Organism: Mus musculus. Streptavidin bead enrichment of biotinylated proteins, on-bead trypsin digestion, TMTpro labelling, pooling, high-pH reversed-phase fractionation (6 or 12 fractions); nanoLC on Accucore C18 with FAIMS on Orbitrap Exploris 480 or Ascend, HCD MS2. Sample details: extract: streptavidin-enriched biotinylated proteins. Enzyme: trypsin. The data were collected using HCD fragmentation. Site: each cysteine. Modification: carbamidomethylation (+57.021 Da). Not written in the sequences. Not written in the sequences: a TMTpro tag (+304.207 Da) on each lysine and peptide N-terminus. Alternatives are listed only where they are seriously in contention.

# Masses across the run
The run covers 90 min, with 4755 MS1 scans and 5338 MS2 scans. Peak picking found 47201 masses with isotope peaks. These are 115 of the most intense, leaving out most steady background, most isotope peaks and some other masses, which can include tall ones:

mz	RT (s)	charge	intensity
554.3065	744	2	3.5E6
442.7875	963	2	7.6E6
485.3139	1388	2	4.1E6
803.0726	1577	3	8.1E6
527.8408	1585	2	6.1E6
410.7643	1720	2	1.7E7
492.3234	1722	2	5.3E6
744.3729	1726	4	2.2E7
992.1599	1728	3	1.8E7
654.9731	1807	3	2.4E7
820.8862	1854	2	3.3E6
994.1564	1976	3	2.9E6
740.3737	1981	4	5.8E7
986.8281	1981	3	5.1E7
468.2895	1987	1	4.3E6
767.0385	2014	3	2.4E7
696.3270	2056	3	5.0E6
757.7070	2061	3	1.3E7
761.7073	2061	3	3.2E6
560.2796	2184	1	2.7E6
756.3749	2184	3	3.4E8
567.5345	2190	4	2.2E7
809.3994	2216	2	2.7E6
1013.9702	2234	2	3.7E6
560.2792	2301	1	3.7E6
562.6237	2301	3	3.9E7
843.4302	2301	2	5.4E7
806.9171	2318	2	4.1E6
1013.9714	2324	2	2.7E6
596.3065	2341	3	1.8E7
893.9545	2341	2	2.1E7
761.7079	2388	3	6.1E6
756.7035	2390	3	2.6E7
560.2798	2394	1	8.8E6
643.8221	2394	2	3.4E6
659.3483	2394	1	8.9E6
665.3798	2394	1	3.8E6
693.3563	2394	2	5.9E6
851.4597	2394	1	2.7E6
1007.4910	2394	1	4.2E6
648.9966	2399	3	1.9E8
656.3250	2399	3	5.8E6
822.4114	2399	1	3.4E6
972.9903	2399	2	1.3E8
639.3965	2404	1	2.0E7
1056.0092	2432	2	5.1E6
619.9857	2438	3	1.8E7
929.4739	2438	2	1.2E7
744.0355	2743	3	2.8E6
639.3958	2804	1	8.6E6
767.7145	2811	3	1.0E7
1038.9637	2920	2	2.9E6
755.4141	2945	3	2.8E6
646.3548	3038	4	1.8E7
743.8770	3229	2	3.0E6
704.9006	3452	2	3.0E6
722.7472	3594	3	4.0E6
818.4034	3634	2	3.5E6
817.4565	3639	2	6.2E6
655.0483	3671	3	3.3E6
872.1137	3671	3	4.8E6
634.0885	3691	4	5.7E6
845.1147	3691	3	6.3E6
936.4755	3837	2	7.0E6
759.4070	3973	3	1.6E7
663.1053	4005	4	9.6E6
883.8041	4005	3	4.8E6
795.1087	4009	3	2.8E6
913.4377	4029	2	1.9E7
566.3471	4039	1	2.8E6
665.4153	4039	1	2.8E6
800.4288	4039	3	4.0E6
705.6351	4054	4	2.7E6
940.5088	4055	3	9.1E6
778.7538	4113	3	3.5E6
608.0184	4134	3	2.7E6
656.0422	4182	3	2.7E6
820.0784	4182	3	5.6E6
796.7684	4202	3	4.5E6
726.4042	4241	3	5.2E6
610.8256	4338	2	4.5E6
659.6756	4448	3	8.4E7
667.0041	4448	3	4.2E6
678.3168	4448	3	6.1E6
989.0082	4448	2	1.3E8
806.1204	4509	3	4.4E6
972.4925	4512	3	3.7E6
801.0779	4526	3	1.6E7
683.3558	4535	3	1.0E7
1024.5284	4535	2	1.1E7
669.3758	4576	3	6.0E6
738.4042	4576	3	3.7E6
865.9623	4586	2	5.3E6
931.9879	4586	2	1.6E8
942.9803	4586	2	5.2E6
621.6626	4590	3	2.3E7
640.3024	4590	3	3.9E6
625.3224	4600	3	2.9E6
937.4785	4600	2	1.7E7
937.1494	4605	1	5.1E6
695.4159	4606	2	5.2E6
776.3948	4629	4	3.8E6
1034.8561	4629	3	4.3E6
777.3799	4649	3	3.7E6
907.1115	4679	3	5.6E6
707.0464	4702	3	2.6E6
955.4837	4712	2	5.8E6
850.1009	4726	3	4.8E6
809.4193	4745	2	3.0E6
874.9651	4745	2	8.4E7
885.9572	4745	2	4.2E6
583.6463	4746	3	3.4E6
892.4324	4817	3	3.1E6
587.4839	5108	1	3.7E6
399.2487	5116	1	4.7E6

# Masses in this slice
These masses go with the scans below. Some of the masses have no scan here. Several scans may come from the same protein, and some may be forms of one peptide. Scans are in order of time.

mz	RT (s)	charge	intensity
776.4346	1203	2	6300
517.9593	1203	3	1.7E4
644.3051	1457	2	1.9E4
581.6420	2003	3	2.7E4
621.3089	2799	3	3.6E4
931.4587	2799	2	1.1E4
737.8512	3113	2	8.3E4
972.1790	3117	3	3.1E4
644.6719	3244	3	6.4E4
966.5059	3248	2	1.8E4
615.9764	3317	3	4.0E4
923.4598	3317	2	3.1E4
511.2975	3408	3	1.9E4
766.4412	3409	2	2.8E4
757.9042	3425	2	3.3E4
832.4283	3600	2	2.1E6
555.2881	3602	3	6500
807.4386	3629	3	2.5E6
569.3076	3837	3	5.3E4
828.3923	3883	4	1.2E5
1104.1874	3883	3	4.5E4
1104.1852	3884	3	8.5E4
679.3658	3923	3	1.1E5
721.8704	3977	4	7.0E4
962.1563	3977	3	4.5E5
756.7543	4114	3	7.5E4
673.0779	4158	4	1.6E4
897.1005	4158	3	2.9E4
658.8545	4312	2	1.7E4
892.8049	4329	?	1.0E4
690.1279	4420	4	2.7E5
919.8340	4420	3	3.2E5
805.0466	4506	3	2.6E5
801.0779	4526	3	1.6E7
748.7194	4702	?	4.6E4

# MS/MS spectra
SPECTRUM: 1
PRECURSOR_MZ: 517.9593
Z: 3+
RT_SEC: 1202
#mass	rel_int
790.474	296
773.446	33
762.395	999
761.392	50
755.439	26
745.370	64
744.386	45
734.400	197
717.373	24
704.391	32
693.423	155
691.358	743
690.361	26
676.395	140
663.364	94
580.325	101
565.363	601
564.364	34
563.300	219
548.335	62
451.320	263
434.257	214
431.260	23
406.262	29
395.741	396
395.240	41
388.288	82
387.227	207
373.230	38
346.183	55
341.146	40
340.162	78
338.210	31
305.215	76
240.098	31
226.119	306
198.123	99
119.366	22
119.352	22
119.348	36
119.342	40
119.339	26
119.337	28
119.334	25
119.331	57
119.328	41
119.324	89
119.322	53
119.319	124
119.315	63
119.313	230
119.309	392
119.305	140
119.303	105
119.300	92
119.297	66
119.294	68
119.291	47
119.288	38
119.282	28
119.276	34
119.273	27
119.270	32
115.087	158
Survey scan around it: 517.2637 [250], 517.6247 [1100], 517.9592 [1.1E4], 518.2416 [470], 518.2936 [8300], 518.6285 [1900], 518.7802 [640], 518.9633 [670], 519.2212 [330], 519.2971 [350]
Peaks accounted for: y1 = 451.320; y2 = 565.363; y3 = 693.423; y4 = 790.474; y4^2 = 395.741; y5^2 = 431.260; b1 = 434.257; b2 = 563.300; b3 = 691.358; b4 = 762.395; y2-NH3 = 548.335; y3-NH3 = 676.395; y4-NH3 = 773.446; y4-NH3^2 = 387.227; b4-H2O = 744.386; b4-NH3 = 745.370; a1 = 406.262; a3 = 663.364; a4 = 734.400; internal PQ-CO = 198.123; internal PQ = 226.119; internal PQN = 340.162; cleaved tag = 305.215
Peptide: EEQAPQNK
Chance of being right: 99%

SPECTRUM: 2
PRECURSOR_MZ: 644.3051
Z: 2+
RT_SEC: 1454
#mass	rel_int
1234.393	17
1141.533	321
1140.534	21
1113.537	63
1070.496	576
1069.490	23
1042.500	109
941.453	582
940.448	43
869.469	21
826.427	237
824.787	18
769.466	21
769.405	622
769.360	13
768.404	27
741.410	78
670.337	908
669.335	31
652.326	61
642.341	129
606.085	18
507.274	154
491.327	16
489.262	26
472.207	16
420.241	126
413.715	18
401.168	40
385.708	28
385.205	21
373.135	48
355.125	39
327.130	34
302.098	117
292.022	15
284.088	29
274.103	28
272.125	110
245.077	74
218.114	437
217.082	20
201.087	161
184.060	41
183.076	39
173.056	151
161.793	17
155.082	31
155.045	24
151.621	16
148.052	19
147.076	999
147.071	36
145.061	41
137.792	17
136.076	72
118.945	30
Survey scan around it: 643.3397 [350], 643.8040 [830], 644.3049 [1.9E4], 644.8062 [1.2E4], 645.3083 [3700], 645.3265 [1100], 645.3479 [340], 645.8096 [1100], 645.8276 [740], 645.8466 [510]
Peaks accounted for: y1 = 147.076; y2 = 218.114; b1 = 420.241; b2 = 507.274; b3 = 670.337; b4 = 769.405; b5 = 826.427; b6 = 941.453; b7 = 1070.496; b8 = 1141.533; y2-NH3 = 201.087; b2-H2O = 489.262; b3-H2O = 652.326; a3 = 642.341; a4 = 741.410; a7 = 1042.500; a8 = 1113.537; internal GD-CO = 145.061; internal GD = 173.056; internal DE-CO = 217.082; internal DE = 245.077; internal VGD = 272.125; internal GDE-H2O = 284.088; internal GDE = 302.098; internal GDEA = 373.135; internal VGDE = 401.168; imm. Y = 136.076
Peptide: DSYVGDEAQ
Chance of being right: 99%

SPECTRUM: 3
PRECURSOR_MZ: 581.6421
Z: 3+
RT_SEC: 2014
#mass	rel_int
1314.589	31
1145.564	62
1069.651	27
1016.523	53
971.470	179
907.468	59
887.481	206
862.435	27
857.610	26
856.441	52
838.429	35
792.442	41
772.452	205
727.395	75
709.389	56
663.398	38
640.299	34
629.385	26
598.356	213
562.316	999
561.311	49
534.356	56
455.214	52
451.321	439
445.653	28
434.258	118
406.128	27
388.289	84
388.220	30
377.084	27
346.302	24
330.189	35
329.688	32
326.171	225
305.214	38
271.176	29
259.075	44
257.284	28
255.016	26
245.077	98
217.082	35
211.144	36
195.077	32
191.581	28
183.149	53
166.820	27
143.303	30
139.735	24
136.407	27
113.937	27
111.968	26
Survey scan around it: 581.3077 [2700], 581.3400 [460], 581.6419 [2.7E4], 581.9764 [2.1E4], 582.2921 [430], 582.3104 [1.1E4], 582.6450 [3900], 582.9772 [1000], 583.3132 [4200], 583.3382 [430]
Peaks accounted for: y1 = 451.321; y2 = 598.356; y3 = 727.395; y4 = 856.441; y5 = 971.470; b1 = 434.258; b2 = 562.316; b4 = 772.452; b5 = 887.481; b6 = 1016.523; b7 = 1145.564; y2-CH4SO = 534.356; y3-CH4SO = 663.398; y3-H2O = 709.389; y4-CH4SO = 792.442; y4-H2O = 838.429; y5-CH4SO = 907.468; internal PL-CO = 183.149; internal PL = 211.144; internal DE-CO = 217.082; internal DE = 245.077; internal PLD = 326.171; internal EEM[+15.9949] = 406.128; internal PLDE = 455.214; cleaved tag = 305.214
Peptide: EQPLDEEM[+15.9949]K
Chance of being right: 99%

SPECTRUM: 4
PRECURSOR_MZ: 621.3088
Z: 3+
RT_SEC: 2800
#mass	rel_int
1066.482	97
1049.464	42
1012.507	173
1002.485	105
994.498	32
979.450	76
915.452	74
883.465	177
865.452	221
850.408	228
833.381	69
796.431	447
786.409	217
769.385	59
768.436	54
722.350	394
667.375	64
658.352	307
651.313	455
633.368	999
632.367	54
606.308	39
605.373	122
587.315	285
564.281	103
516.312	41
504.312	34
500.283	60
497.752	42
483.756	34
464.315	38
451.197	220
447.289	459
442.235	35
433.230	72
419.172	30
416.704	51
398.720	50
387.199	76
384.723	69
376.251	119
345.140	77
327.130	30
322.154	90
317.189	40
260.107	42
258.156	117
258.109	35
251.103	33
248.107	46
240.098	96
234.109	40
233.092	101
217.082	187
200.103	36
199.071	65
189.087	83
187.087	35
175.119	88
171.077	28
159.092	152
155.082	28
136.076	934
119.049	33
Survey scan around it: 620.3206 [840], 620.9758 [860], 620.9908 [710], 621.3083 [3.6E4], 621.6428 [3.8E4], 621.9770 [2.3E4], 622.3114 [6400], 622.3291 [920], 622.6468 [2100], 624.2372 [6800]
Peaks accounted for: y1 = 175.119; y2 = 322.154; y3 = 451.197; y4 = 564.281; y5 = 651.313; y6 = 722.350; y7 = 850.408; y8 = 979.450; y9 = 1066.482; b1 = 376.251; b2 = 447.289; b3 = 633.368; b4 = 796.431; b5 = 883.465; b6 = 1012.507; y2-CH4SO = 258.156; y3-CH4SO = 387.199; y4-CH4SO = 500.283; y5-CH4SO = 587.315; y6-CH4SO = 658.352; y7-CH4SO = 786.409; y7-NH3 = 833.381; y7-H2O^2 = 416.704; y8-CH4SO = 915.452; y9-CH4SO = 1002.485; y9-NH3 = 1049.464; b5-H2O = 865.452; b6-H2O = 994.498; a3 = 605.373; a4 = 768.436; internal SE-CO = 189.087; internal SE-H2O = 199.071; internal QA = 200.103; internal SE = 217.082; internal YS-H2O = 233.092; internal EQ-H2O = 240.098; internal YS = 251.103; internal EQ = 258.109; internal SEQ-H2O = 327.130; internal SEQ = 345.140; imm. Y = 136.076; imm. W = 159.092
Peptide: AAWYSEQASIEM[+15.9949]R
Chance of being right: 99%

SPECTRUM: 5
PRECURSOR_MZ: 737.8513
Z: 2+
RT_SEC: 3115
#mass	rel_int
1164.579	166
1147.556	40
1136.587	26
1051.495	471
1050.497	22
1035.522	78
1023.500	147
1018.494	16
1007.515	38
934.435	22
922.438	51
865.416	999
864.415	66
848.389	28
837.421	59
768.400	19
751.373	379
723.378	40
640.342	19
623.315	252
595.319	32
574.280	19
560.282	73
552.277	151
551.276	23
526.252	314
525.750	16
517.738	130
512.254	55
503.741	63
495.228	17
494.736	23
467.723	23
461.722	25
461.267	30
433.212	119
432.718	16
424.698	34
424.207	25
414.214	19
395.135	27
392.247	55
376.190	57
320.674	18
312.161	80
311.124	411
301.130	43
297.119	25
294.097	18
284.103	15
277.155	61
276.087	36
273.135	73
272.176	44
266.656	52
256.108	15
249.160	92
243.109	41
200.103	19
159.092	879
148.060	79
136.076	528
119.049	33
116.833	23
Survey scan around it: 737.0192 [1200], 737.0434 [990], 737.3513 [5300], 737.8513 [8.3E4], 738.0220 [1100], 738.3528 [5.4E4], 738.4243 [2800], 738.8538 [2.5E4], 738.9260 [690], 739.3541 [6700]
Peaks accounted for: y1 = 148.060; y2 = 311.124; y3 = 424.207; b1 = 392.247; b2 = 552.277; b3 = 623.315; b4 = 751.373; b5 = 865.416; b6 = 1051.495; b7 = 1164.579; b5-NH3 = 848.389; b7-NH3 = 1147.556; a3 = 595.319; a4 = 723.378; a5 = 837.421; a6 = 1023.500; a7 = 1136.587; internal AQ = 200.103; internal QN = 243.109; internal IY-CO = 249.160; internal NW-CO = 273.135; internal IY = 277.155; internal NW = 301.130; internal NWI = 414.214; imm. Y = 136.076; imm. W = 159.092
Peptide: SCAQNWIYE
Chance of being right: 99%

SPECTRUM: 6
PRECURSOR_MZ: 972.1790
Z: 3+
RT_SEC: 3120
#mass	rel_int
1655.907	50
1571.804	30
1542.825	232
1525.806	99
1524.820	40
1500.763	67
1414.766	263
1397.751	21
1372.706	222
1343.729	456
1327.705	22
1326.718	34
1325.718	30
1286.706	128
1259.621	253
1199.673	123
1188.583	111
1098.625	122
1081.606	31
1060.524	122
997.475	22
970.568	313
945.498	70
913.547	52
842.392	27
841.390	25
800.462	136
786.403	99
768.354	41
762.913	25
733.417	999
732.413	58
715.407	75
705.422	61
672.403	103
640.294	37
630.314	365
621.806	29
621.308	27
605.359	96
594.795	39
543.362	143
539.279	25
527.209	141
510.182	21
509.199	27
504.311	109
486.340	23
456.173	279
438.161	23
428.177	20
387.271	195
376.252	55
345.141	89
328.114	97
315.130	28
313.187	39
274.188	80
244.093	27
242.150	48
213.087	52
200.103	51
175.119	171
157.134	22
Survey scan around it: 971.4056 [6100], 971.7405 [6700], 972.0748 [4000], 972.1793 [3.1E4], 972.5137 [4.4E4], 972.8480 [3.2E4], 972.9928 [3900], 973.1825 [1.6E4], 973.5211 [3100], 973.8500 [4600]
Peaks accounted for: y1 = 175.119; y2 = 274.188; y3 = 387.271; y4 = 486.340; y5 = 543.362; y6 = 672.403; y7 = 800.462; y8 = 913.547; y9 = 970.568; y10 = 1098.625; y11 = 1199.673; y12 = 1286.706; y13 = 1343.729; y14 = 1414.766; y15 = 1542.825; y16 = 1655.907; b1 = 376.252; b2 = 504.311; b3 = 605.359; b4 = 733.417; b6 = 945.498; b7 = 1060.524; b8 = 1188.583; b9 = 1259.621; b10 = 1372.706; b11 = 1500.763; b12 = 1571.804; y10-NH3 = 1081.606; y13-H2O = 1325.718; y14-NH3 = 1397.751; y15-H2O = 1524.820; y15-NH3 = 1525.806; y15-H2O^2 = 762.913; b4-H2O = 715.407; a4 = 705.422; internal QA = 200.103; internal PD = 213.087; internal IQ = 242.150; internal DQ = 244.093; internal QAI = 313.187; internal DQA = 315.130; internal PDD = 328.114; internal QPDD = 456.173; internal PDDQA = 527.209; internal PDDQAI = 640.294; y13-H2O+i = 1326.718
Peptide: AQTQPDDQAIQAGSTQGLQEGVLVR
Chance of being right: 99%

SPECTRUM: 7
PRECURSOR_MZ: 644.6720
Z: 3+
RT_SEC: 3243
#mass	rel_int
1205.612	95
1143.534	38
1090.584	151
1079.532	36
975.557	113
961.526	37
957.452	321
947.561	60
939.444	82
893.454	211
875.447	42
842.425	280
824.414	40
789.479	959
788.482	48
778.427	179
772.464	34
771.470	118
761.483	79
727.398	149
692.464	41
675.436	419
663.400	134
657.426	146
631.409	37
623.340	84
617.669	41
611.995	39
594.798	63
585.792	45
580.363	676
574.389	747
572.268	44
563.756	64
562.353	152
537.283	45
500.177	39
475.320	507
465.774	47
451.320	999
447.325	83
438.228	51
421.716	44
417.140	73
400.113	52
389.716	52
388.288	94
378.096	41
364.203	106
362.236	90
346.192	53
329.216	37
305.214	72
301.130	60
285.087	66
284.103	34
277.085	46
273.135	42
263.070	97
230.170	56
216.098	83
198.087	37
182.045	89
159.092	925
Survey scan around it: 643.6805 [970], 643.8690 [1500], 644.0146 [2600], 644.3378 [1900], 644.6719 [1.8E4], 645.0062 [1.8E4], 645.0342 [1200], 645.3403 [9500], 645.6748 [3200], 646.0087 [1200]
Peaks accounted for: y1 = 451.320; y2 = 580.363; y3 = 727.398; y3^2 = 364.203; y4 = 842.425; y4^2 = 421.716; y5 = 957.452; y6 = 1143.534; y6^2 = 572.268; b1 = 362.236; b2 = 475.320; b3 = 574.389; b4 = 675.436; b5 = 789.479; b6 = 975.557; b7 = 1090.584; b8 = 1205.612; y2-H2O = 562.353; y3-CH4SO = 663.400; y4-CH4SO = 778.427; y4-H2O = 824.414; y4-CH4SO^2 = 389.716; y5-CH4SO = 893.454; y5-H2O = 939.444; y6-CH4SO = 1079.532; y6-NH3^2 = 563.756; b4-H2O = 657.426; b5-H2O = 771.470; a2 = 447.325; a5 = 761.483; a6 = 947.561; precursor-CH4SO^3 = 623.340; internal TN-H2O = 198.087; internal TN = 216.098; internal DM[+15.9949] = 263.070; internal NW-CO = 273.135; internal M[+15.9949]E = 277.085; internal NW = 301.130; internal DDM[+15.9949] = 378.096; internal WDD = 417.140; imm. W = 159.092; cleaved tag = 305.214
Peptide: GIVTNWDDM[+15.9949]EK
Chance of being right: 99%

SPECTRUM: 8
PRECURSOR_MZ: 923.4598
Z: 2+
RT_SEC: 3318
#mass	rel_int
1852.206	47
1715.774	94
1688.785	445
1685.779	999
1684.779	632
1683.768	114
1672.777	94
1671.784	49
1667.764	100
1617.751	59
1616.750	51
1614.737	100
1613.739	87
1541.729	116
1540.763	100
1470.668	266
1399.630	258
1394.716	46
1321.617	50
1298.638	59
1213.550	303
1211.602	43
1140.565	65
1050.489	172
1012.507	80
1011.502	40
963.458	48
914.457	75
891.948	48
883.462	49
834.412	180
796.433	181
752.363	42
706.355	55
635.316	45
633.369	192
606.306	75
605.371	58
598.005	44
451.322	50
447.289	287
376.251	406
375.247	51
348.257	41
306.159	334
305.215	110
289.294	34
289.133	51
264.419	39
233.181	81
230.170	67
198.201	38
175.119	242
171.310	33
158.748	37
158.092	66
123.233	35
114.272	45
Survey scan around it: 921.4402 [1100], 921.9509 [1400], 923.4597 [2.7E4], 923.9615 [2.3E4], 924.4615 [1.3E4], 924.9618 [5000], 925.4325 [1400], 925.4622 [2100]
Relative to scan 4, the neutral mass is about 16.00 Da lighter. Recurring here: scan 4's b1, b2, b3, b4, b5, b6 and y1. Shifted by that mass: that scan's y2 to 306.159, y5 to 635.316, y6 to 706.355, y7 to 834.412, y8 to 963.458.
Peaks accounted for: y1 = 175.119; y2 = 306.159; y5 = 635.316; y6 = 706.355; y7 = 834.412; y8 = 963.458; y9 = 1050.489; y10 = 1213.550; y11 = 1399.630; y12 = 1470.668; b1 = 376.251; b2 = 447.289; b3 = 633.369; b4 = 796.433; b5 = 883.462; b6 = 1012.507; b7 = 1140.565; b8 = 1211.602; b9 = 1298.638; b11 = 1540.763; y1-NH3 = 158.092; y2-NH3 = 289.133; a1 = 348.257; a3 = 605.371; precursor-H2O^2 = 914.457; cleaved tag = 305.215
Peptide: AAWYSEQASIEMR
Chance of being right: 99%

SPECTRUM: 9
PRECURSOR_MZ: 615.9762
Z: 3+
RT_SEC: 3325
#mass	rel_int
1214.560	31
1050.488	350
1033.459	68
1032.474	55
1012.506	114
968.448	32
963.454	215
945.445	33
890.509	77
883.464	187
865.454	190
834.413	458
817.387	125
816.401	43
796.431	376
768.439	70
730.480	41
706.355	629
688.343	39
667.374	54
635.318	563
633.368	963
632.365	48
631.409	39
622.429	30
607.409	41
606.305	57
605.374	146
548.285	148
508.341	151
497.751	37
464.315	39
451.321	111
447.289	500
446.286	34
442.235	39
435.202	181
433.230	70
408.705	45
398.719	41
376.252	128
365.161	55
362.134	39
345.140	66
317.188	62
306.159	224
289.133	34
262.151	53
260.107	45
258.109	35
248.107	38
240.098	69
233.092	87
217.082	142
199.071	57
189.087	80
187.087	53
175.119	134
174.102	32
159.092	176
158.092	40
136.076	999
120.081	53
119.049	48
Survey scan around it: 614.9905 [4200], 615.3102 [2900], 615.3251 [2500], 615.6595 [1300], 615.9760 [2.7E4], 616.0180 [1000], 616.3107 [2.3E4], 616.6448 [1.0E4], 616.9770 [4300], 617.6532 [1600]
Same neutral mass as scan 8, in a different charge state and at about the same time. The peaks in common include scan 8's b6, y1, y2, y5, y6, y7, y8 and y9.
Peaks accounted for: y1 = 175.119; y2 = 306.159; y3 = 435.202; y4 = 548.285; y5 = 635.318; y6 = 706.355; y7 = 834.413; y8 = 963.454; y9 = 1050.488; b1 = 376.252; b2 = 447.289; b3 = 633.368; b4 = 796.431; b5 = 883.464; b6 = 1012.506; y1-NH3 = 158.092; y2-NH3 = 289.133; y6-H2O = 688.343; y7-H2O = 816.401; y7-NH3 = 817.387; y7-H2O^2 = 408.705; y8-H2O = 945.445; y9-H2O = 1032.474; y9-NH3 = 1033.459; b5-H2O = 865.454; a3 = 605.374; a4 = 768.439; internal SE-CO = 189.087; internal SE-H2O = 199.071; internal SE = 217.082; internal EQ-H2O = 240.098; internal EQ = 258.109; internal SEQ = 345.140; imm. Y = 136.076; imm. W = 159.092
Peptide: AAWYSEQASIEMR
Chance of being right: 99%

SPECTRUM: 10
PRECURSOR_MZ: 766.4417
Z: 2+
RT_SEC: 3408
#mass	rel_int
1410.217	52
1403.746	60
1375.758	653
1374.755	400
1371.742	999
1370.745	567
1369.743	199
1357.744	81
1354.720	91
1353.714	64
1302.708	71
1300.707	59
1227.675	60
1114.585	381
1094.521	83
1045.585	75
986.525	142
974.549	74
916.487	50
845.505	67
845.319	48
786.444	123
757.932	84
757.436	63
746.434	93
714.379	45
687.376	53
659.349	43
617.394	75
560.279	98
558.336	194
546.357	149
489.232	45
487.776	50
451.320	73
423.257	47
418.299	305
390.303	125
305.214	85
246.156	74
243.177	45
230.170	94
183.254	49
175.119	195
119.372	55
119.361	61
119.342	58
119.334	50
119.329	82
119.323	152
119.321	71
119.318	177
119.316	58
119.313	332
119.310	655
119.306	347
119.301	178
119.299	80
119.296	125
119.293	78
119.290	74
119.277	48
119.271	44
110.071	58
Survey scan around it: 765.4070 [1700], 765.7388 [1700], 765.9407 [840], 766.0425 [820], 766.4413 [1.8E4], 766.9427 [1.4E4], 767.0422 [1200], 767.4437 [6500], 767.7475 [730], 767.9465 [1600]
Peaks accounted for: y1 = 175.119; y2 = 246.156; y5 = 558.336; y6 = 687.376; y7 = 786.444; y9 = 986.525; y10 = 1114.585; b1 = 418.299; b2 = 546.357; b3 = 617.394; b4 = 746.434; b5 = 845.505; b6 = 974.549; b7 = 1045.585; a1 = 390.303; precursor-H2O^2 = 757.436; precursor-NH3^2 = 757.932; cleaved tag = 305.214
Peptide: IQAEVEAQLAR
Chance of being right: 99%

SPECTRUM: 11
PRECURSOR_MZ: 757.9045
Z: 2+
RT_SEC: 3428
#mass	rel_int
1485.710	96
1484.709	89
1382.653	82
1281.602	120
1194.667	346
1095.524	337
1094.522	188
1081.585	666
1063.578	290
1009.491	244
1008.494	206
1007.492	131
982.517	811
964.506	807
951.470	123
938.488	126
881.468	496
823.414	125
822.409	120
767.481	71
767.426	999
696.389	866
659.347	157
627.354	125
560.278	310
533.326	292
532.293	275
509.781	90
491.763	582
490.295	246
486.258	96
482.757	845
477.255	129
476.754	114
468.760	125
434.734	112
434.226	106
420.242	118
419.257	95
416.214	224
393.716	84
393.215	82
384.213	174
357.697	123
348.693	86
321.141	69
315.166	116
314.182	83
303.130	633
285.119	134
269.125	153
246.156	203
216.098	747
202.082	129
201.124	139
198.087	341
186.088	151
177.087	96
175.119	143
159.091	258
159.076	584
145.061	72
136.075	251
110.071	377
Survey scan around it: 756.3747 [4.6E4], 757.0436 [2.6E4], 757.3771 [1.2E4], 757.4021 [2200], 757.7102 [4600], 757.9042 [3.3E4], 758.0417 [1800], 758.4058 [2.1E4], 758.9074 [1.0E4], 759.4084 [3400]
Peaks accounted for: y2 = 177.087; y4 = 321.141; y5 = 434.226; b1 = 420.242; b2 = 533.326; b3 = 696.389; b4 = 767.426; b5 = 881.468; b6 = 982.517; b7 = 1081.585; b8 = 1194.667; y2-H2O = 159.076; y3-H2O = 216.098; y4-H2O = 303.130; y5-H2O = 416.214; b6-H2O = 964.506; b7-H2O = 1063.578; internal SG = 145.061; internal AN = 186.088; internal TV = 201.124; internal SGG = 202.082; internal NTV = 315.166; imm. Y = 136.075
Peptide: DLYANTVLSGGT
Chance of being right: 99%

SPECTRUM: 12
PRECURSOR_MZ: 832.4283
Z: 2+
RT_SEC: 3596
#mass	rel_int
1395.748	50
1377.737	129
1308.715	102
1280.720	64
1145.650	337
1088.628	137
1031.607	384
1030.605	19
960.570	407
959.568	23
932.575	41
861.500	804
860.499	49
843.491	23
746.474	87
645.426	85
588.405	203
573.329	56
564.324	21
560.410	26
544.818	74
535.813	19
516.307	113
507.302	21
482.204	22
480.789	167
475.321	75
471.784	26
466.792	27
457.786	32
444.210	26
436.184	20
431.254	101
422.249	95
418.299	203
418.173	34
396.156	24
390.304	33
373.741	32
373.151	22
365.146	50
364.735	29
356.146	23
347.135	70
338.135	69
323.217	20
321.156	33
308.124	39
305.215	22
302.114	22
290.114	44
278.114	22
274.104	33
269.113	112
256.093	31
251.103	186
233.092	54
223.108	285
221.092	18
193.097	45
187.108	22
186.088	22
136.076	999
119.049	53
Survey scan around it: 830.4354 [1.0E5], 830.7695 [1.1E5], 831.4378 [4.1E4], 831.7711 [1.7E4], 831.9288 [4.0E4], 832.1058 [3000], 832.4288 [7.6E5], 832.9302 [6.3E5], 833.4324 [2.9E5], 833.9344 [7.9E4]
Peaks accounted for: y2 = 269.113; y3 = 356.146; b1 = 418.299; b2 = 475.321; b3 = 588.405; b4 = 645.426; b5 = 746.474; b6 = 861.500; b7 = 960.570; b8 = 1031.607; b9 = 1088.628; b10 = 1145.650; b11 = 1308.715; b12 = 1395.748; y2-H2O = 251.103; y3-H2O = 338.135; b6-H2O = 843.491; b12-H2O = 1377.737; a1 = 390.304; a3 = 560.410; a7 = 932.575; a11 = 1280.720; internal AGG = 186.088; internal GY-CO = 193.097; internal GY = 221.092; internal GTD-H2O = 256.093; internal GTD = 274.104; internal GGY = 278.114; internal GYS-H2O = 290.114; internal GYS = 308.124; internal GGYS = 365.146; imm. Y = 136.076; cleaved tag = 305.215
Peptide: IGLGTDVAGGYSYS
Chance of being right: 99%

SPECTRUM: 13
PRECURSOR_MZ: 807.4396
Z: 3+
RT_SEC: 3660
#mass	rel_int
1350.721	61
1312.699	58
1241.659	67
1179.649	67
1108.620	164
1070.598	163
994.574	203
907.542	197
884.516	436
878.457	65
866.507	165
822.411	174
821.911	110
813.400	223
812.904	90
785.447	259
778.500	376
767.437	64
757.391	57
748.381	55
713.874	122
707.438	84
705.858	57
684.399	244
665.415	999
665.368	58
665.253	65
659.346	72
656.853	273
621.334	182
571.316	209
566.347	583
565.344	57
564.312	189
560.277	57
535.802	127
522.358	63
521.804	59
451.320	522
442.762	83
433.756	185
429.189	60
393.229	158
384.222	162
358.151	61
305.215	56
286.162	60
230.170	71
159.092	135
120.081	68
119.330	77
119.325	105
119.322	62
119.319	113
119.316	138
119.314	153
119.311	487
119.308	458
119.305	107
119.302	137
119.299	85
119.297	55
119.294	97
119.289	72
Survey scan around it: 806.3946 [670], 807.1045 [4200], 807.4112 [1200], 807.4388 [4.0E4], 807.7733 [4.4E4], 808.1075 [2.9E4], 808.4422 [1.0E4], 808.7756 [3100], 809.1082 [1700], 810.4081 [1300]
Peaks accounted for: y1 = 451.320; y2 = 566.347; y3 = 665.415; y4 = 778.500; y5 = 907.542; y6 = 994.574; y7 = 1108.620; y8 = 1179.649; y10 = 1350.721; b2 = 571.316; b2^2 = 286.162; b3 = 684.399; b4 = 785.447; b4^2 = 393.229; b5 = 884.516; b5^2 = 442.762; b6 = 1070.598; b6^2 = 535.802; b7^2 = 564.312; b8 = 1241.659; b8^2 = 621.334; b9 = 1312.699; b9^2 = 656.853; b10^2 = 713.874; b11^2 = 757.391; b12^2 = 821.911; b13^2 = 878.457; b4-H2O = 767.437; b4-H2O^2 = 384.222; b5-H2O = 866.507; b5-H2O^2 = 433.756; b11-H2O^2 = 748.381; b12-H2O^2 = 812.904; b12-NH3^2 = 813.400; internal WGN = 358.151; internal WGNA = 429.189; imm. W = 159.092; cleaved tag = 305.215; b12^2+i = 822.411
Peptide: EHLTVWGNANSEIVDK
Chance of being right: 99%

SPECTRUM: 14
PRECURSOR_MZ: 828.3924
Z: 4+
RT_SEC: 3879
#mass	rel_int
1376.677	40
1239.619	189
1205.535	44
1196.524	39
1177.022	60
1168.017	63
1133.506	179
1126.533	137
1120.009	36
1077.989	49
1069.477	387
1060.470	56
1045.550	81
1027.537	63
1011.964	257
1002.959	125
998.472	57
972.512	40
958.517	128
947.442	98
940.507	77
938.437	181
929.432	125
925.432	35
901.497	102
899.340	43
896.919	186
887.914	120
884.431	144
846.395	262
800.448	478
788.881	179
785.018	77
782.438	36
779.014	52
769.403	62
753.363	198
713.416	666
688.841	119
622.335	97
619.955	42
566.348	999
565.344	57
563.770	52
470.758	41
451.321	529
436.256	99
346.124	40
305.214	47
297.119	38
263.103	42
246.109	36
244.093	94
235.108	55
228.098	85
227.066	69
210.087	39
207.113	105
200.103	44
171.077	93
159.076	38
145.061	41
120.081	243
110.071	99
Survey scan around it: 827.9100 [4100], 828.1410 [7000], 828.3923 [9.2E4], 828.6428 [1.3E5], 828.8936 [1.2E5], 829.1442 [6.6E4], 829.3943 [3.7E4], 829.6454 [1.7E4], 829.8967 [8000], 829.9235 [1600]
Peaks accounted for: y1 = 451.321; y2 = 566.348; y3 = 713.416; y4 = 800.448; y5 = 901.497; y6 = 958.517; y7 = 1045.550; b1 = 436.256; b2 = 622.335; b3 = 769.403; b4 = 884.431; b5 = 998.472; b6 = 1126.533; b7 = 1239.619; b8 = 1376.677; b8^2 = 688.841; b9^2 = 753.363; b10^2 = 788.881; b11^2 = 846.395; b12^2 = 896.919; b13^2 = 947.442; b14^2 = 1011.964; b15^2 = 1069.477; b16^2 = 1133.506; b17^2 = 1177.022; b18^2 = 1205.535; y4-H2O = 782.438; y6-H2O = 940.507; y6-H2O^2 = 470.758; y7-H2O = 1027.537; b12-H2O^2 = 887.914; b13-H2O^2 = 938.437; b14-H2O^2 = 1002.959; b15-H2O^2 = 1060.470; b17-H2O^2 = 1168.017; b18-H2O^2 = 1196.524; internal SG = 145.061; internal GT = 159.076; internal SF-CO = 207.113; internal SGT-H2O = 228.098; internal SF = 235.108; internal DQ = 244.093; internal SGT = 246.109; internal FD = 263.103; internal TED = 346.124; imm. H = 110.071; imm. F = 120.081; cleaved tag = 305.214
Peptide: MWFDNQIHEADTTEDQSGTSFDK
Chance of being right: 99%

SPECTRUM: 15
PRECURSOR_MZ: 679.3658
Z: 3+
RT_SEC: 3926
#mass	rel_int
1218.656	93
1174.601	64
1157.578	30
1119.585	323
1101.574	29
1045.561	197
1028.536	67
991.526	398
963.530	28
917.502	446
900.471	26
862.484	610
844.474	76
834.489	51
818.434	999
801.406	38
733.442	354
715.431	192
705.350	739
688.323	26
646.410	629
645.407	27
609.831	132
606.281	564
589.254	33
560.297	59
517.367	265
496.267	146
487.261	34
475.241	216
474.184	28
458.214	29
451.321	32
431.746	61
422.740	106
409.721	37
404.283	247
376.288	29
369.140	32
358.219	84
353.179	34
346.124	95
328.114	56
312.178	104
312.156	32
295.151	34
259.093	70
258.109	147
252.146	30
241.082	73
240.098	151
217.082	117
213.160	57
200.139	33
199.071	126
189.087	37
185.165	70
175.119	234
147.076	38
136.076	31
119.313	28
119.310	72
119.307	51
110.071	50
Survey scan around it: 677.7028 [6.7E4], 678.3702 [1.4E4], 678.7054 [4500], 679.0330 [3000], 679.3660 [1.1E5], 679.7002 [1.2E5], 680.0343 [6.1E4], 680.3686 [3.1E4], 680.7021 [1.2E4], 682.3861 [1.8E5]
Peaks accounted for: y1 = 175.119; y2 = 312.178; y3 = 475.241; y4 = 606.281; y5 = 705.350; y5^2 = 353.179; y6 = 818.434; y6^2 = 409.721; y7 = 917.502; y8 = 1045.561; y9 = 1174.601; b1 = 404.283; b2 = 517.367; b3 = 646.410; b4 = 733.442; b5 = 862.484; b6 = 991.526; b7 = 1119.585; b8 = 1218.656; y2-NH3 = 295.151; y3-NH3 = 458.214; y4-NH3 = 589.254; y5-NH3 = 688.323; y6-NH3 = 801.406; y7-NH3 = 900.471; y8-NH3 = 1028.536; y9-NH3 = 1157.578; b4-H2O = 715.431; b5-H2O = 844.474; b7-H2O = 1101.574; a1 = 376.288; a5 = 834.489; a6 = 963.530; internal VL-CO = 185.165; internal ES-CO = 189.087; internal ES-H2O = 199.071; internal VL = 213.160; internal ES = 217.082; internal EQ-H2O = 240.098; internal EE-H2O = 241.082; internal EQ = 258.109; internal EE = 259.093; internal ESE-H2O = 328.114; internal ESE = 346.124; internal SEEQ = 474.184; imm. H = 110.071; imm. Y = 136.076
Peptide: VLESEEQVLVMYHR
Chance of being right: 99%

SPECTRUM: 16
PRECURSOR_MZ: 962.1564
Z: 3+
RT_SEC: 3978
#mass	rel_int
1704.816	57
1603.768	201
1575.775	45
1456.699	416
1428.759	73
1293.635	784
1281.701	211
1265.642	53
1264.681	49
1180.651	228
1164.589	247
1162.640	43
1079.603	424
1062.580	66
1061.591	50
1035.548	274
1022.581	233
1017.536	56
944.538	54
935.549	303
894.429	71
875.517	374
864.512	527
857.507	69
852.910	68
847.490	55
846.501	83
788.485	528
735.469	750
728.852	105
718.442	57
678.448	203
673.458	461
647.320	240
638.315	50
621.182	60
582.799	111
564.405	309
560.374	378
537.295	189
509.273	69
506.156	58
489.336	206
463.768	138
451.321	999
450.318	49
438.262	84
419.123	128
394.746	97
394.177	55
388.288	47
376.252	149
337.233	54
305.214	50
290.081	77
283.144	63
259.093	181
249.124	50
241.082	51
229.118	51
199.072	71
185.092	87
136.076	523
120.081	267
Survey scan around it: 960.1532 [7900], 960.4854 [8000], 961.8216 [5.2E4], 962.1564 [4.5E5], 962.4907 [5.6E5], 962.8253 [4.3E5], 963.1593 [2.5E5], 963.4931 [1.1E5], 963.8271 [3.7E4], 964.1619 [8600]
Peaks accounted for: y1 = 451.321; y2 = 564.405; y3 = 678.448; y4 = 735.469; y5 = 864.512; y6 = 935.549; y7 = 1022.581; y8 = 1079.603; y9 = 1180.651; y10 = 1281.701; y11 = 1428.759; b1 = 376.252; b2 = 489.336; b3 = 560.374; b4 = 673.458; b5 = 788.485; b6 = 875.517; b7 = 1035.548; b8 = 1164.589; b9 = 1293.635; b10 = 1456.699; b11 = 1603.768; b12 = 1704.816; y4-NH3 = 718.442; y5-H2O = 846.501; y5-NH3 = 847.490; y8-H2O = 1061.591; y8-NH3 = 1062.580; y9-H2O = 1162.640; y10-NH3 = 1264.681; b6-H2O = 857.507; b7-H2O = 1017.536; a9 = 1265.642; a11 = 1575.775; internal LD = 229.118; internal EE-H2O = 241.082; internal FT = 249.124; internal EE = 259.093; internal CE = 290.081; internal CEE = 419.123; internal SCEE = 506.156; imm. F = 120.081; imm. Y = 136.076; cleaved tag = 305.214
Peptide: ALALDSCEEYFTTGSAEGNIK
Chance of being right: 99%

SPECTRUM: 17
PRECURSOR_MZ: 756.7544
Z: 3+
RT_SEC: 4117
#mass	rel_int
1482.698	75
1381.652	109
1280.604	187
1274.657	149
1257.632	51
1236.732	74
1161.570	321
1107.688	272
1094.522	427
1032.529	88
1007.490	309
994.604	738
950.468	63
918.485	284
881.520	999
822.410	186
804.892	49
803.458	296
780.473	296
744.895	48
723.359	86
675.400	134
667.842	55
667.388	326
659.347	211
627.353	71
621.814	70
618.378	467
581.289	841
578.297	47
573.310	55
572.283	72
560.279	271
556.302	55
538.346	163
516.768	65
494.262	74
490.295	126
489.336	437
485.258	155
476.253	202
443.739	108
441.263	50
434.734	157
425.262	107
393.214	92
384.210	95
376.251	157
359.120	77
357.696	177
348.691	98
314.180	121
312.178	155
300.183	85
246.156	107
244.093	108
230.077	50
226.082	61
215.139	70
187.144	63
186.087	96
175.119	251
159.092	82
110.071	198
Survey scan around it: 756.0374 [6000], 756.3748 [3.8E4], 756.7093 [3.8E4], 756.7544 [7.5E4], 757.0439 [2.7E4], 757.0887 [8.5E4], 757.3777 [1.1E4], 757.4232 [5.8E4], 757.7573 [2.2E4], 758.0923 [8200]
Peaks accounted for: y1 = 175.119; y2 = 312.178; y3 = 425.262; y4 = 538.346; y5 = 667.388; y6 = 780.473; y7 = 881.520; y7^2 = 441.263; y8 = 994.604; y9 = 1107.688; y10 = 1236.732; b1 = 376.251; b2 = 489.336; b3 = 618.378; b4 = 675.400; b5 = 803.458; b6 = 918.485; b7 = 1032.529; b8 = 1161.570; b9 = 1274.657; b9-NH3 = 1257.632; internal GQ = 186.087; internal IT-CO = 187.144; internal IT = 215.139; internal DN = 230.077; internal QD = 244.093; internal DNE = 359.120; imm. H = 110.071
Peptide: AIEGQDNELITLELIHR
Chance of being right: 99%

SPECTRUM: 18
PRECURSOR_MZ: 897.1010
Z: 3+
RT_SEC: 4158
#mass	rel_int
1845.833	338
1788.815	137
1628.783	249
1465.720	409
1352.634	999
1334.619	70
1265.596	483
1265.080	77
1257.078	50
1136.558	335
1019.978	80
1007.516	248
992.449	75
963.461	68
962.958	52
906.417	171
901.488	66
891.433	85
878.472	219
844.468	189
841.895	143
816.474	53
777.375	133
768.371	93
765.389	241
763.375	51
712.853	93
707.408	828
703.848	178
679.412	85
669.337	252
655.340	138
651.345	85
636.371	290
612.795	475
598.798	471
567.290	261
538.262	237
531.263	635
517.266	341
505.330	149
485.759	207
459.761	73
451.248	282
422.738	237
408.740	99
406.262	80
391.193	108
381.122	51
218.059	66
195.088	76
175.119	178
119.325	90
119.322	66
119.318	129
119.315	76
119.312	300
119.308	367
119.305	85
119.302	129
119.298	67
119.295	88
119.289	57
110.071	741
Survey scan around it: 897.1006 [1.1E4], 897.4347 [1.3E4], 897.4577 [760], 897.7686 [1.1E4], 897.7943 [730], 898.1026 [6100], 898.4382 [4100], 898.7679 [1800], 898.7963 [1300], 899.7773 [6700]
Peaks accounted for: y1 = 175.119; y3 = 391.193; y4 = 538.262; y5 = 651.345; y6 = 765.389; y7 = 878.472; y8 = 1007.516; y9 = 1136.558; y10 = 1265.596; y11 = 1352.634; y12 = 1465.720; y13 = 1628.783; y14 = 1788.815; y15 = 1845.833; b1 = 406.262; b2 = 505.330; b3 = 636.371; b4 = 707.408; b5 = 844.468; b5^2 = 422.738; b6 = 901.488; b6^2 = 451.248; b7^2 = 531.263; b8^2 = 612.795; b9^2 = 669.337; b10^2 = 712.853; b11^2 = 777.375; b12^2 = 841.895; b13^2 = 906.417; b14^2 = 962.958; b15^2 = 1019.978; y11-H2O = 1334.619; b10-H2O^2 = 703.848; b11-H2O^2 = 768.371; a4 = 679.412; a5 = 816.474; precursor-NH3^3 = 891.433; internal HG = 195.088; internal GC = 218.059; internal GCY = 381.122; imm. H = 110.071; b14^2+i = 963.461
Peptide: TVMAHGCYLSEEELNIFSER
Chance of being right: 99%

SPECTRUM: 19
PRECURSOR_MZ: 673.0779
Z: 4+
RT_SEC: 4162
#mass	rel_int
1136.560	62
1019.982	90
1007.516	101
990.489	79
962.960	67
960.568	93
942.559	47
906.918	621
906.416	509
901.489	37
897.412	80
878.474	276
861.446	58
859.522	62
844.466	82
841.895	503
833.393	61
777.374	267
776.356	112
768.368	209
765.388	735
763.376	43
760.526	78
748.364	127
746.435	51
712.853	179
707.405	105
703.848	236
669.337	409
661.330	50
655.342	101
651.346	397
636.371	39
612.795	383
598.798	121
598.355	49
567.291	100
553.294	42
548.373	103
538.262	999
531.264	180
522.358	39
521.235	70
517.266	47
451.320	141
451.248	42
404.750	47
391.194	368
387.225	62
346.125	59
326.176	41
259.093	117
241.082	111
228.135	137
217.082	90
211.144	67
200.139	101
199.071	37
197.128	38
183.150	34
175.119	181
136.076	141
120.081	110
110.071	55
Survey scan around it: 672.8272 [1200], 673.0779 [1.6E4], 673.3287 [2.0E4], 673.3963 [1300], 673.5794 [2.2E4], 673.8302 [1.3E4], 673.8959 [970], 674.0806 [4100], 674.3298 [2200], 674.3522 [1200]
The same neutral mass as scan 18, in a different charge state and at about the same time. Shared peaks include that scan's y1, y3, y4, y5, y6, y7, y8 and y9.
Peaks accounted for: y1 = 175.119; y3 = 391.194; y4 = 538.262; y5 = 651.346; y5^2 = 326.176; y6 = 765.388; y7 = 878.474; y8 = 1007.516; y9 = 1136.560; b3 = 636.371; b4 = 707.405; b5 = 844.466; b6 = 901.489; b6^2 = 451.248; b7^2 = 531.264; b8^2 = 612.795; b9^2 = 669.337; b10^2 = 712.853; b11^2 = 777.374; b12^2 = 841.895; b13^2 = 906.416; b14^2 = 962.960; b15^2 = 1019.982; y4-NH3 = 521.235; y6-NH3 = 748.364; y7-NH3 = 861.446; y8-NH3 = 990.489; b10-H2O^2 = 703.848; b11-H2O^2 = 768.368; b13-H2O^2 = 897.412; internal SE-H2O = 199.071; internal LN-CO = 200.139; internal SE = 217.082; internal LN = 228.135; internal EE-H2O = 241.082; internal EE = 259.093; internal SEE = 346.125; imm. H = 110.071; imm. F = 120.081; imm. Y = 136.076; b13^2+i = 906.918
Peptide: TVMAHGCYLSEEELNIFSER
Chance of being right: 99%

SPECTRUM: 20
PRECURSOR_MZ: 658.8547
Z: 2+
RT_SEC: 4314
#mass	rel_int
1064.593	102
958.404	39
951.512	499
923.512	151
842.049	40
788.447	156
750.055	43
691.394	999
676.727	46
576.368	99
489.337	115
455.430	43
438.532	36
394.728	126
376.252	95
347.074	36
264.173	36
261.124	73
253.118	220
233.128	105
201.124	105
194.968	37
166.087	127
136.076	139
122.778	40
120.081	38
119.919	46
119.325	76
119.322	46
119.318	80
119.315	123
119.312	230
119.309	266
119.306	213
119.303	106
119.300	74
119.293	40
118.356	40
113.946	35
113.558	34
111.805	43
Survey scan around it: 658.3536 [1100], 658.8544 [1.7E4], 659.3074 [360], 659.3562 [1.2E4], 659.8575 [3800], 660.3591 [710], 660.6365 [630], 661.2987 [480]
Peaks accounted for: none made
Peptide: none found

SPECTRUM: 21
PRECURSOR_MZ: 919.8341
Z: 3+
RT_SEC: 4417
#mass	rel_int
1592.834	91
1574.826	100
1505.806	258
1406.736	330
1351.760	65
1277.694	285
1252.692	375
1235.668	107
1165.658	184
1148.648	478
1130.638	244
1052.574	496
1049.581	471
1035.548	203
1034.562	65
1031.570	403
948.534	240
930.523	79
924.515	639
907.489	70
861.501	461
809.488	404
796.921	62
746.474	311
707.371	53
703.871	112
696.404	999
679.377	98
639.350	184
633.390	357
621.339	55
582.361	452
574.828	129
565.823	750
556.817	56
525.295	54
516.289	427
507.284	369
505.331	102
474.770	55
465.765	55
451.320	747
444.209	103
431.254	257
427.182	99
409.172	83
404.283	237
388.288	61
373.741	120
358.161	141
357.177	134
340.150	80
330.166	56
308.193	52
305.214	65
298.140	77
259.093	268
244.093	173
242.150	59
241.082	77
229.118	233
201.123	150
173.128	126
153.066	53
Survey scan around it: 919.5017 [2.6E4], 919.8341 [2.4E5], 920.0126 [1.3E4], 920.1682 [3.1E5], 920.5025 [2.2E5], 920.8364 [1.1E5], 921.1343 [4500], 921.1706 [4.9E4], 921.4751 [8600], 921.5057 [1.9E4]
Peaks accounted for: y1 = 451.320; y2 = 582.361; y3 = 696.404; y4 = 809.488; y5 = 924.515; y6 = 1052.574; y7 = 1165.658; y8 = 1252.692; y9 = 1351.760; b1 = 404.283; b2 = 505.331; b3 = 633.390; b4 = 746.474; b5 = 861.501; b6 = 948.534; b7 = 1049.581; b8 = 1148.648; b9 = 1277.694; b10 = 1406.736; b11 = 1505.806; b12 = 1592.834; y3-NH3 = 679.377; y5-NH3 = 907.489; y6-H2O = 1034.562; y6-NH3 = 1035.548; y8-NH3 = 1235.668; b6-H2O = 930.523; b7-H2O = 1031.570; b8-H2O = 1130.638; b12-H2O = 1574.826; internal TV-CO = 173.128; internal TV = 201.123; internal LD = 229.118; internal EE-H2O = 241.082; internal QL = 242.150; internal QD = 244.093; internal EE = 259.093; internal TVE = 330.166; internal VEE-H2O = 340.150; internal QLD = 357.177; internal VEE = 358.161; internal QLDS = 444.209; cleaved tag = 305.214
Peptide: VTQLDSTVEEVSLQDINMK
Chance of being right: 99%

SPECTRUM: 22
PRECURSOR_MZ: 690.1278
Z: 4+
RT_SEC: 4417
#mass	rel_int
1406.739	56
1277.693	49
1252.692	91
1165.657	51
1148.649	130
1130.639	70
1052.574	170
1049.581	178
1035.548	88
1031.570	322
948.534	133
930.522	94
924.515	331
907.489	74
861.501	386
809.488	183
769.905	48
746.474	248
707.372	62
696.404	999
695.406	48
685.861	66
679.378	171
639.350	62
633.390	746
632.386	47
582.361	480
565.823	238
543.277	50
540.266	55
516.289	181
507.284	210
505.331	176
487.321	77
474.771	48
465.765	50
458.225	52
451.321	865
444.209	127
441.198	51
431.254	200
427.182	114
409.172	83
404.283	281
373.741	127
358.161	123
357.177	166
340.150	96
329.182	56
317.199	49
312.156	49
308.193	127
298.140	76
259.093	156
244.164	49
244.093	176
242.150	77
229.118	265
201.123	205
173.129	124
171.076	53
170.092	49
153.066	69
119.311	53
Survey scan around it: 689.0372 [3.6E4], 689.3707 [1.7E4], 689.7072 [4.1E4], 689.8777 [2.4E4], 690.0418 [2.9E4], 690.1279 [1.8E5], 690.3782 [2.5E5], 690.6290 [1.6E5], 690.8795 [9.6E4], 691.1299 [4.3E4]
The same neutral mass as scan 21, in a different charge state and at about the same time. Recurring here: that scan's y1, y2, y3, y4, y5, y6, y7 and y8.
Peaks accounted for: y1 = 451.321; y2 = 582.361; y3 = 696.404; y4 = 809.488; y5 = 924.515; y6 = 1052.574; y7 = 1165.657; y8 = 1252.692; b1 = 404.283; b2 = 505.331; b3 = 633.390; b4 = 746.474; b5 = 861.501; b6 = 948.534; b7 = 1049.581; b8 = 1148.649; b9 = 1277.693; b10 = 1406.739; y3-NH3 = 679.378; y5-NH3 = 907.489; y6-NH3 = 1035.548; b2-H2O = 487.321; b6-H2O = 930.522; b7-H2O = 1031.570; b8-H2O = 1130.639; internal TV-CO = 173.129; internal TV = 201.123; internal LD = 229.118; internal QL = 242.150; internal QD = 244.093; internal EE = 259.093; internal SLQ = 329.182; internal VEE-H2O = 340.150; internal QLD = 357.177; internal VEE = 358.161; internal QLDS = 444.209; internal TQLD = 458.225
Peptide: VTQLDSTVEEVSLQDINMK
Chance of being right: 99%

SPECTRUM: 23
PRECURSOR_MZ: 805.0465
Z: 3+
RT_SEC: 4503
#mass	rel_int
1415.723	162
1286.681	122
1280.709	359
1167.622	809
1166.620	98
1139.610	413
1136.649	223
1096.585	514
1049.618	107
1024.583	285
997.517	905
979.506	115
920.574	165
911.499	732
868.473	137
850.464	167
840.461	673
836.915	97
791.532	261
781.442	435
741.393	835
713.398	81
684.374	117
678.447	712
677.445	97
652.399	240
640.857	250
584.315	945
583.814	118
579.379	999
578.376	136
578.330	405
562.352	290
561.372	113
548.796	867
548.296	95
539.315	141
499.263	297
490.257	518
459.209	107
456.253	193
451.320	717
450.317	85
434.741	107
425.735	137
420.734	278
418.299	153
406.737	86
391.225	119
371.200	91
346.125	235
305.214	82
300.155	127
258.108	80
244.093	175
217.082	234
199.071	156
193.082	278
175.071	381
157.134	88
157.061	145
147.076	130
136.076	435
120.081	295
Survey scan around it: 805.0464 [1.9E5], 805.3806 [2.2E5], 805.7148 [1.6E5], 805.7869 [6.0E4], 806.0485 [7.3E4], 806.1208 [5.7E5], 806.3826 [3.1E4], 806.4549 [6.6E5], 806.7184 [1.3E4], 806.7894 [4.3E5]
Peaks accounted for: y2 = 193.082; b1 = 418.299; b2 = 578.330; b3 = 741.393; b4 = 840.461; b5 = 911.499; b6 = 1024.583; b7 = 1139.610; b8 = 1286.681; b9 = 1415.723; y2-H2O = 175.071; a3 = 713.398; internal ALD = 300.155; imm. F = 120.081; imm. Y = 136.076; cleaved tag = 305.214
Peptide: LCYVALDFEQEM[+15.9949]ATAASSS
Chance of being right: 99%

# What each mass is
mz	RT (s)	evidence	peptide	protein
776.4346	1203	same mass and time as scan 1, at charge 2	EEQAPQNK	Ldha
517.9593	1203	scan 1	EEQAPQNK	Ldha
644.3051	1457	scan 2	DSYVGDEAQ	Actg1 (or a close relative)
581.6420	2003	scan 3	EQPLDEEM[+15.9949]K	Atp1a3
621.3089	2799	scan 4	AAWYSEQASIEM[+15.9949]R	Ctbp1
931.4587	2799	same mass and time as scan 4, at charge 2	AAWYSEQASIEM[+15.9949]R	Ctbp1
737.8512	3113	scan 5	SCAQNWIYE	Nme1
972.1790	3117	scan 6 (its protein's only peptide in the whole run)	AQTQPDDQAIQAGSTQGLQEGVLVR	Akap5 (rests on one peptide)
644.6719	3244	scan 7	GIVTNWDDM[+15.9949]EK	Actg1 (or a close relative)
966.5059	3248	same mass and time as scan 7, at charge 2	GIVTNWDDM[+15.9949]EK	Actg1 (or a close relative)
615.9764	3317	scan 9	AAWYSEQASIEMR	Ctbp1
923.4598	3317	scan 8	AAWYSEQASIEMR	Ctbp1
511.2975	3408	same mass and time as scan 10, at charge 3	IQAEVEAQLAR	Myo6
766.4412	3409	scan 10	IQAEVEAQLAR	Myo6
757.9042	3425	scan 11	DLYANTVLSGGT	Actg1 (or a close relative)
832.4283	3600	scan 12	IGLGTDVAGGYSYS	Gda
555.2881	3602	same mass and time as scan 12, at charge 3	IGLGTDVAGGYSYS	Gda
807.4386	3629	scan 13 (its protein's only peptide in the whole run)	EHLTVWGNANSEIVDK	Gdpd1 (rests on one peptide)
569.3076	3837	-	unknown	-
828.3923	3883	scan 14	MWFDNQIHEADTTEDQSGTSFDK	Atp1a3
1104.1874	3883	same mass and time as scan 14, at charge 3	MWFDNQIHEADTTEDQSGTSFDK	Atp1a3
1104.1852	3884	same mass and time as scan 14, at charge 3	MWFDNQIHEADTTEDQSGTSFDK	Atp1a3
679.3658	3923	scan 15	VLESEEQVLVMYHR	Cul2
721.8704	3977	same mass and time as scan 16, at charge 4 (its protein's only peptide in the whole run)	ALALDSCEEYFTTGSAEGNIK	Dmxl2 (rests on one peptide)
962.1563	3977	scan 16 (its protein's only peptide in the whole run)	ALALDSCEEYFTTGSAEGNIK	Dmxl2 (rests on one peptide)
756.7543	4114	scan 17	AIEGQDNELITLELIHR	Ap1s1
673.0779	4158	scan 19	TVMAHGCYLSEEELNIFSER	Gda
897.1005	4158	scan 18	TVMAHGCYLSEEELNIFSER	Gda
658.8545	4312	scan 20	unknown	-
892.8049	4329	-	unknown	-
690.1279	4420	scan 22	VTQLDSTVEEVSLQDINMK	Wasf3
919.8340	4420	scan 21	VTQLDSTVEEVSLQDINMK	Wasf3
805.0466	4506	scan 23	LCYVALDFEQEM[+15.9949]ATAASSS	Actg1 (or a close relative)
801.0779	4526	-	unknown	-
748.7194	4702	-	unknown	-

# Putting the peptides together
- Scans 2, 7, 11 and 23: 4 peptides of Actin, cytoplasmic 2 (Actg1, P63260). These scans cover residues 51-59, 74-84, 216-234 and 292-303 of its 375 residues. Each could also come from a close relative.
- Scans 3 and 14: 2 peptides of Sodium/potassium-transporting ATPase subunit alpha-3 (Atp1a3, Q6PIC6). These scans cover residues 381-403 and 517-525 of its 1013 residues.
- Scans 12, 18 and 19: 2 peptides of Guanine deaminase (Gda, Q9R111). These scans cover residues 275-294 and 325-338 of its 454 residues.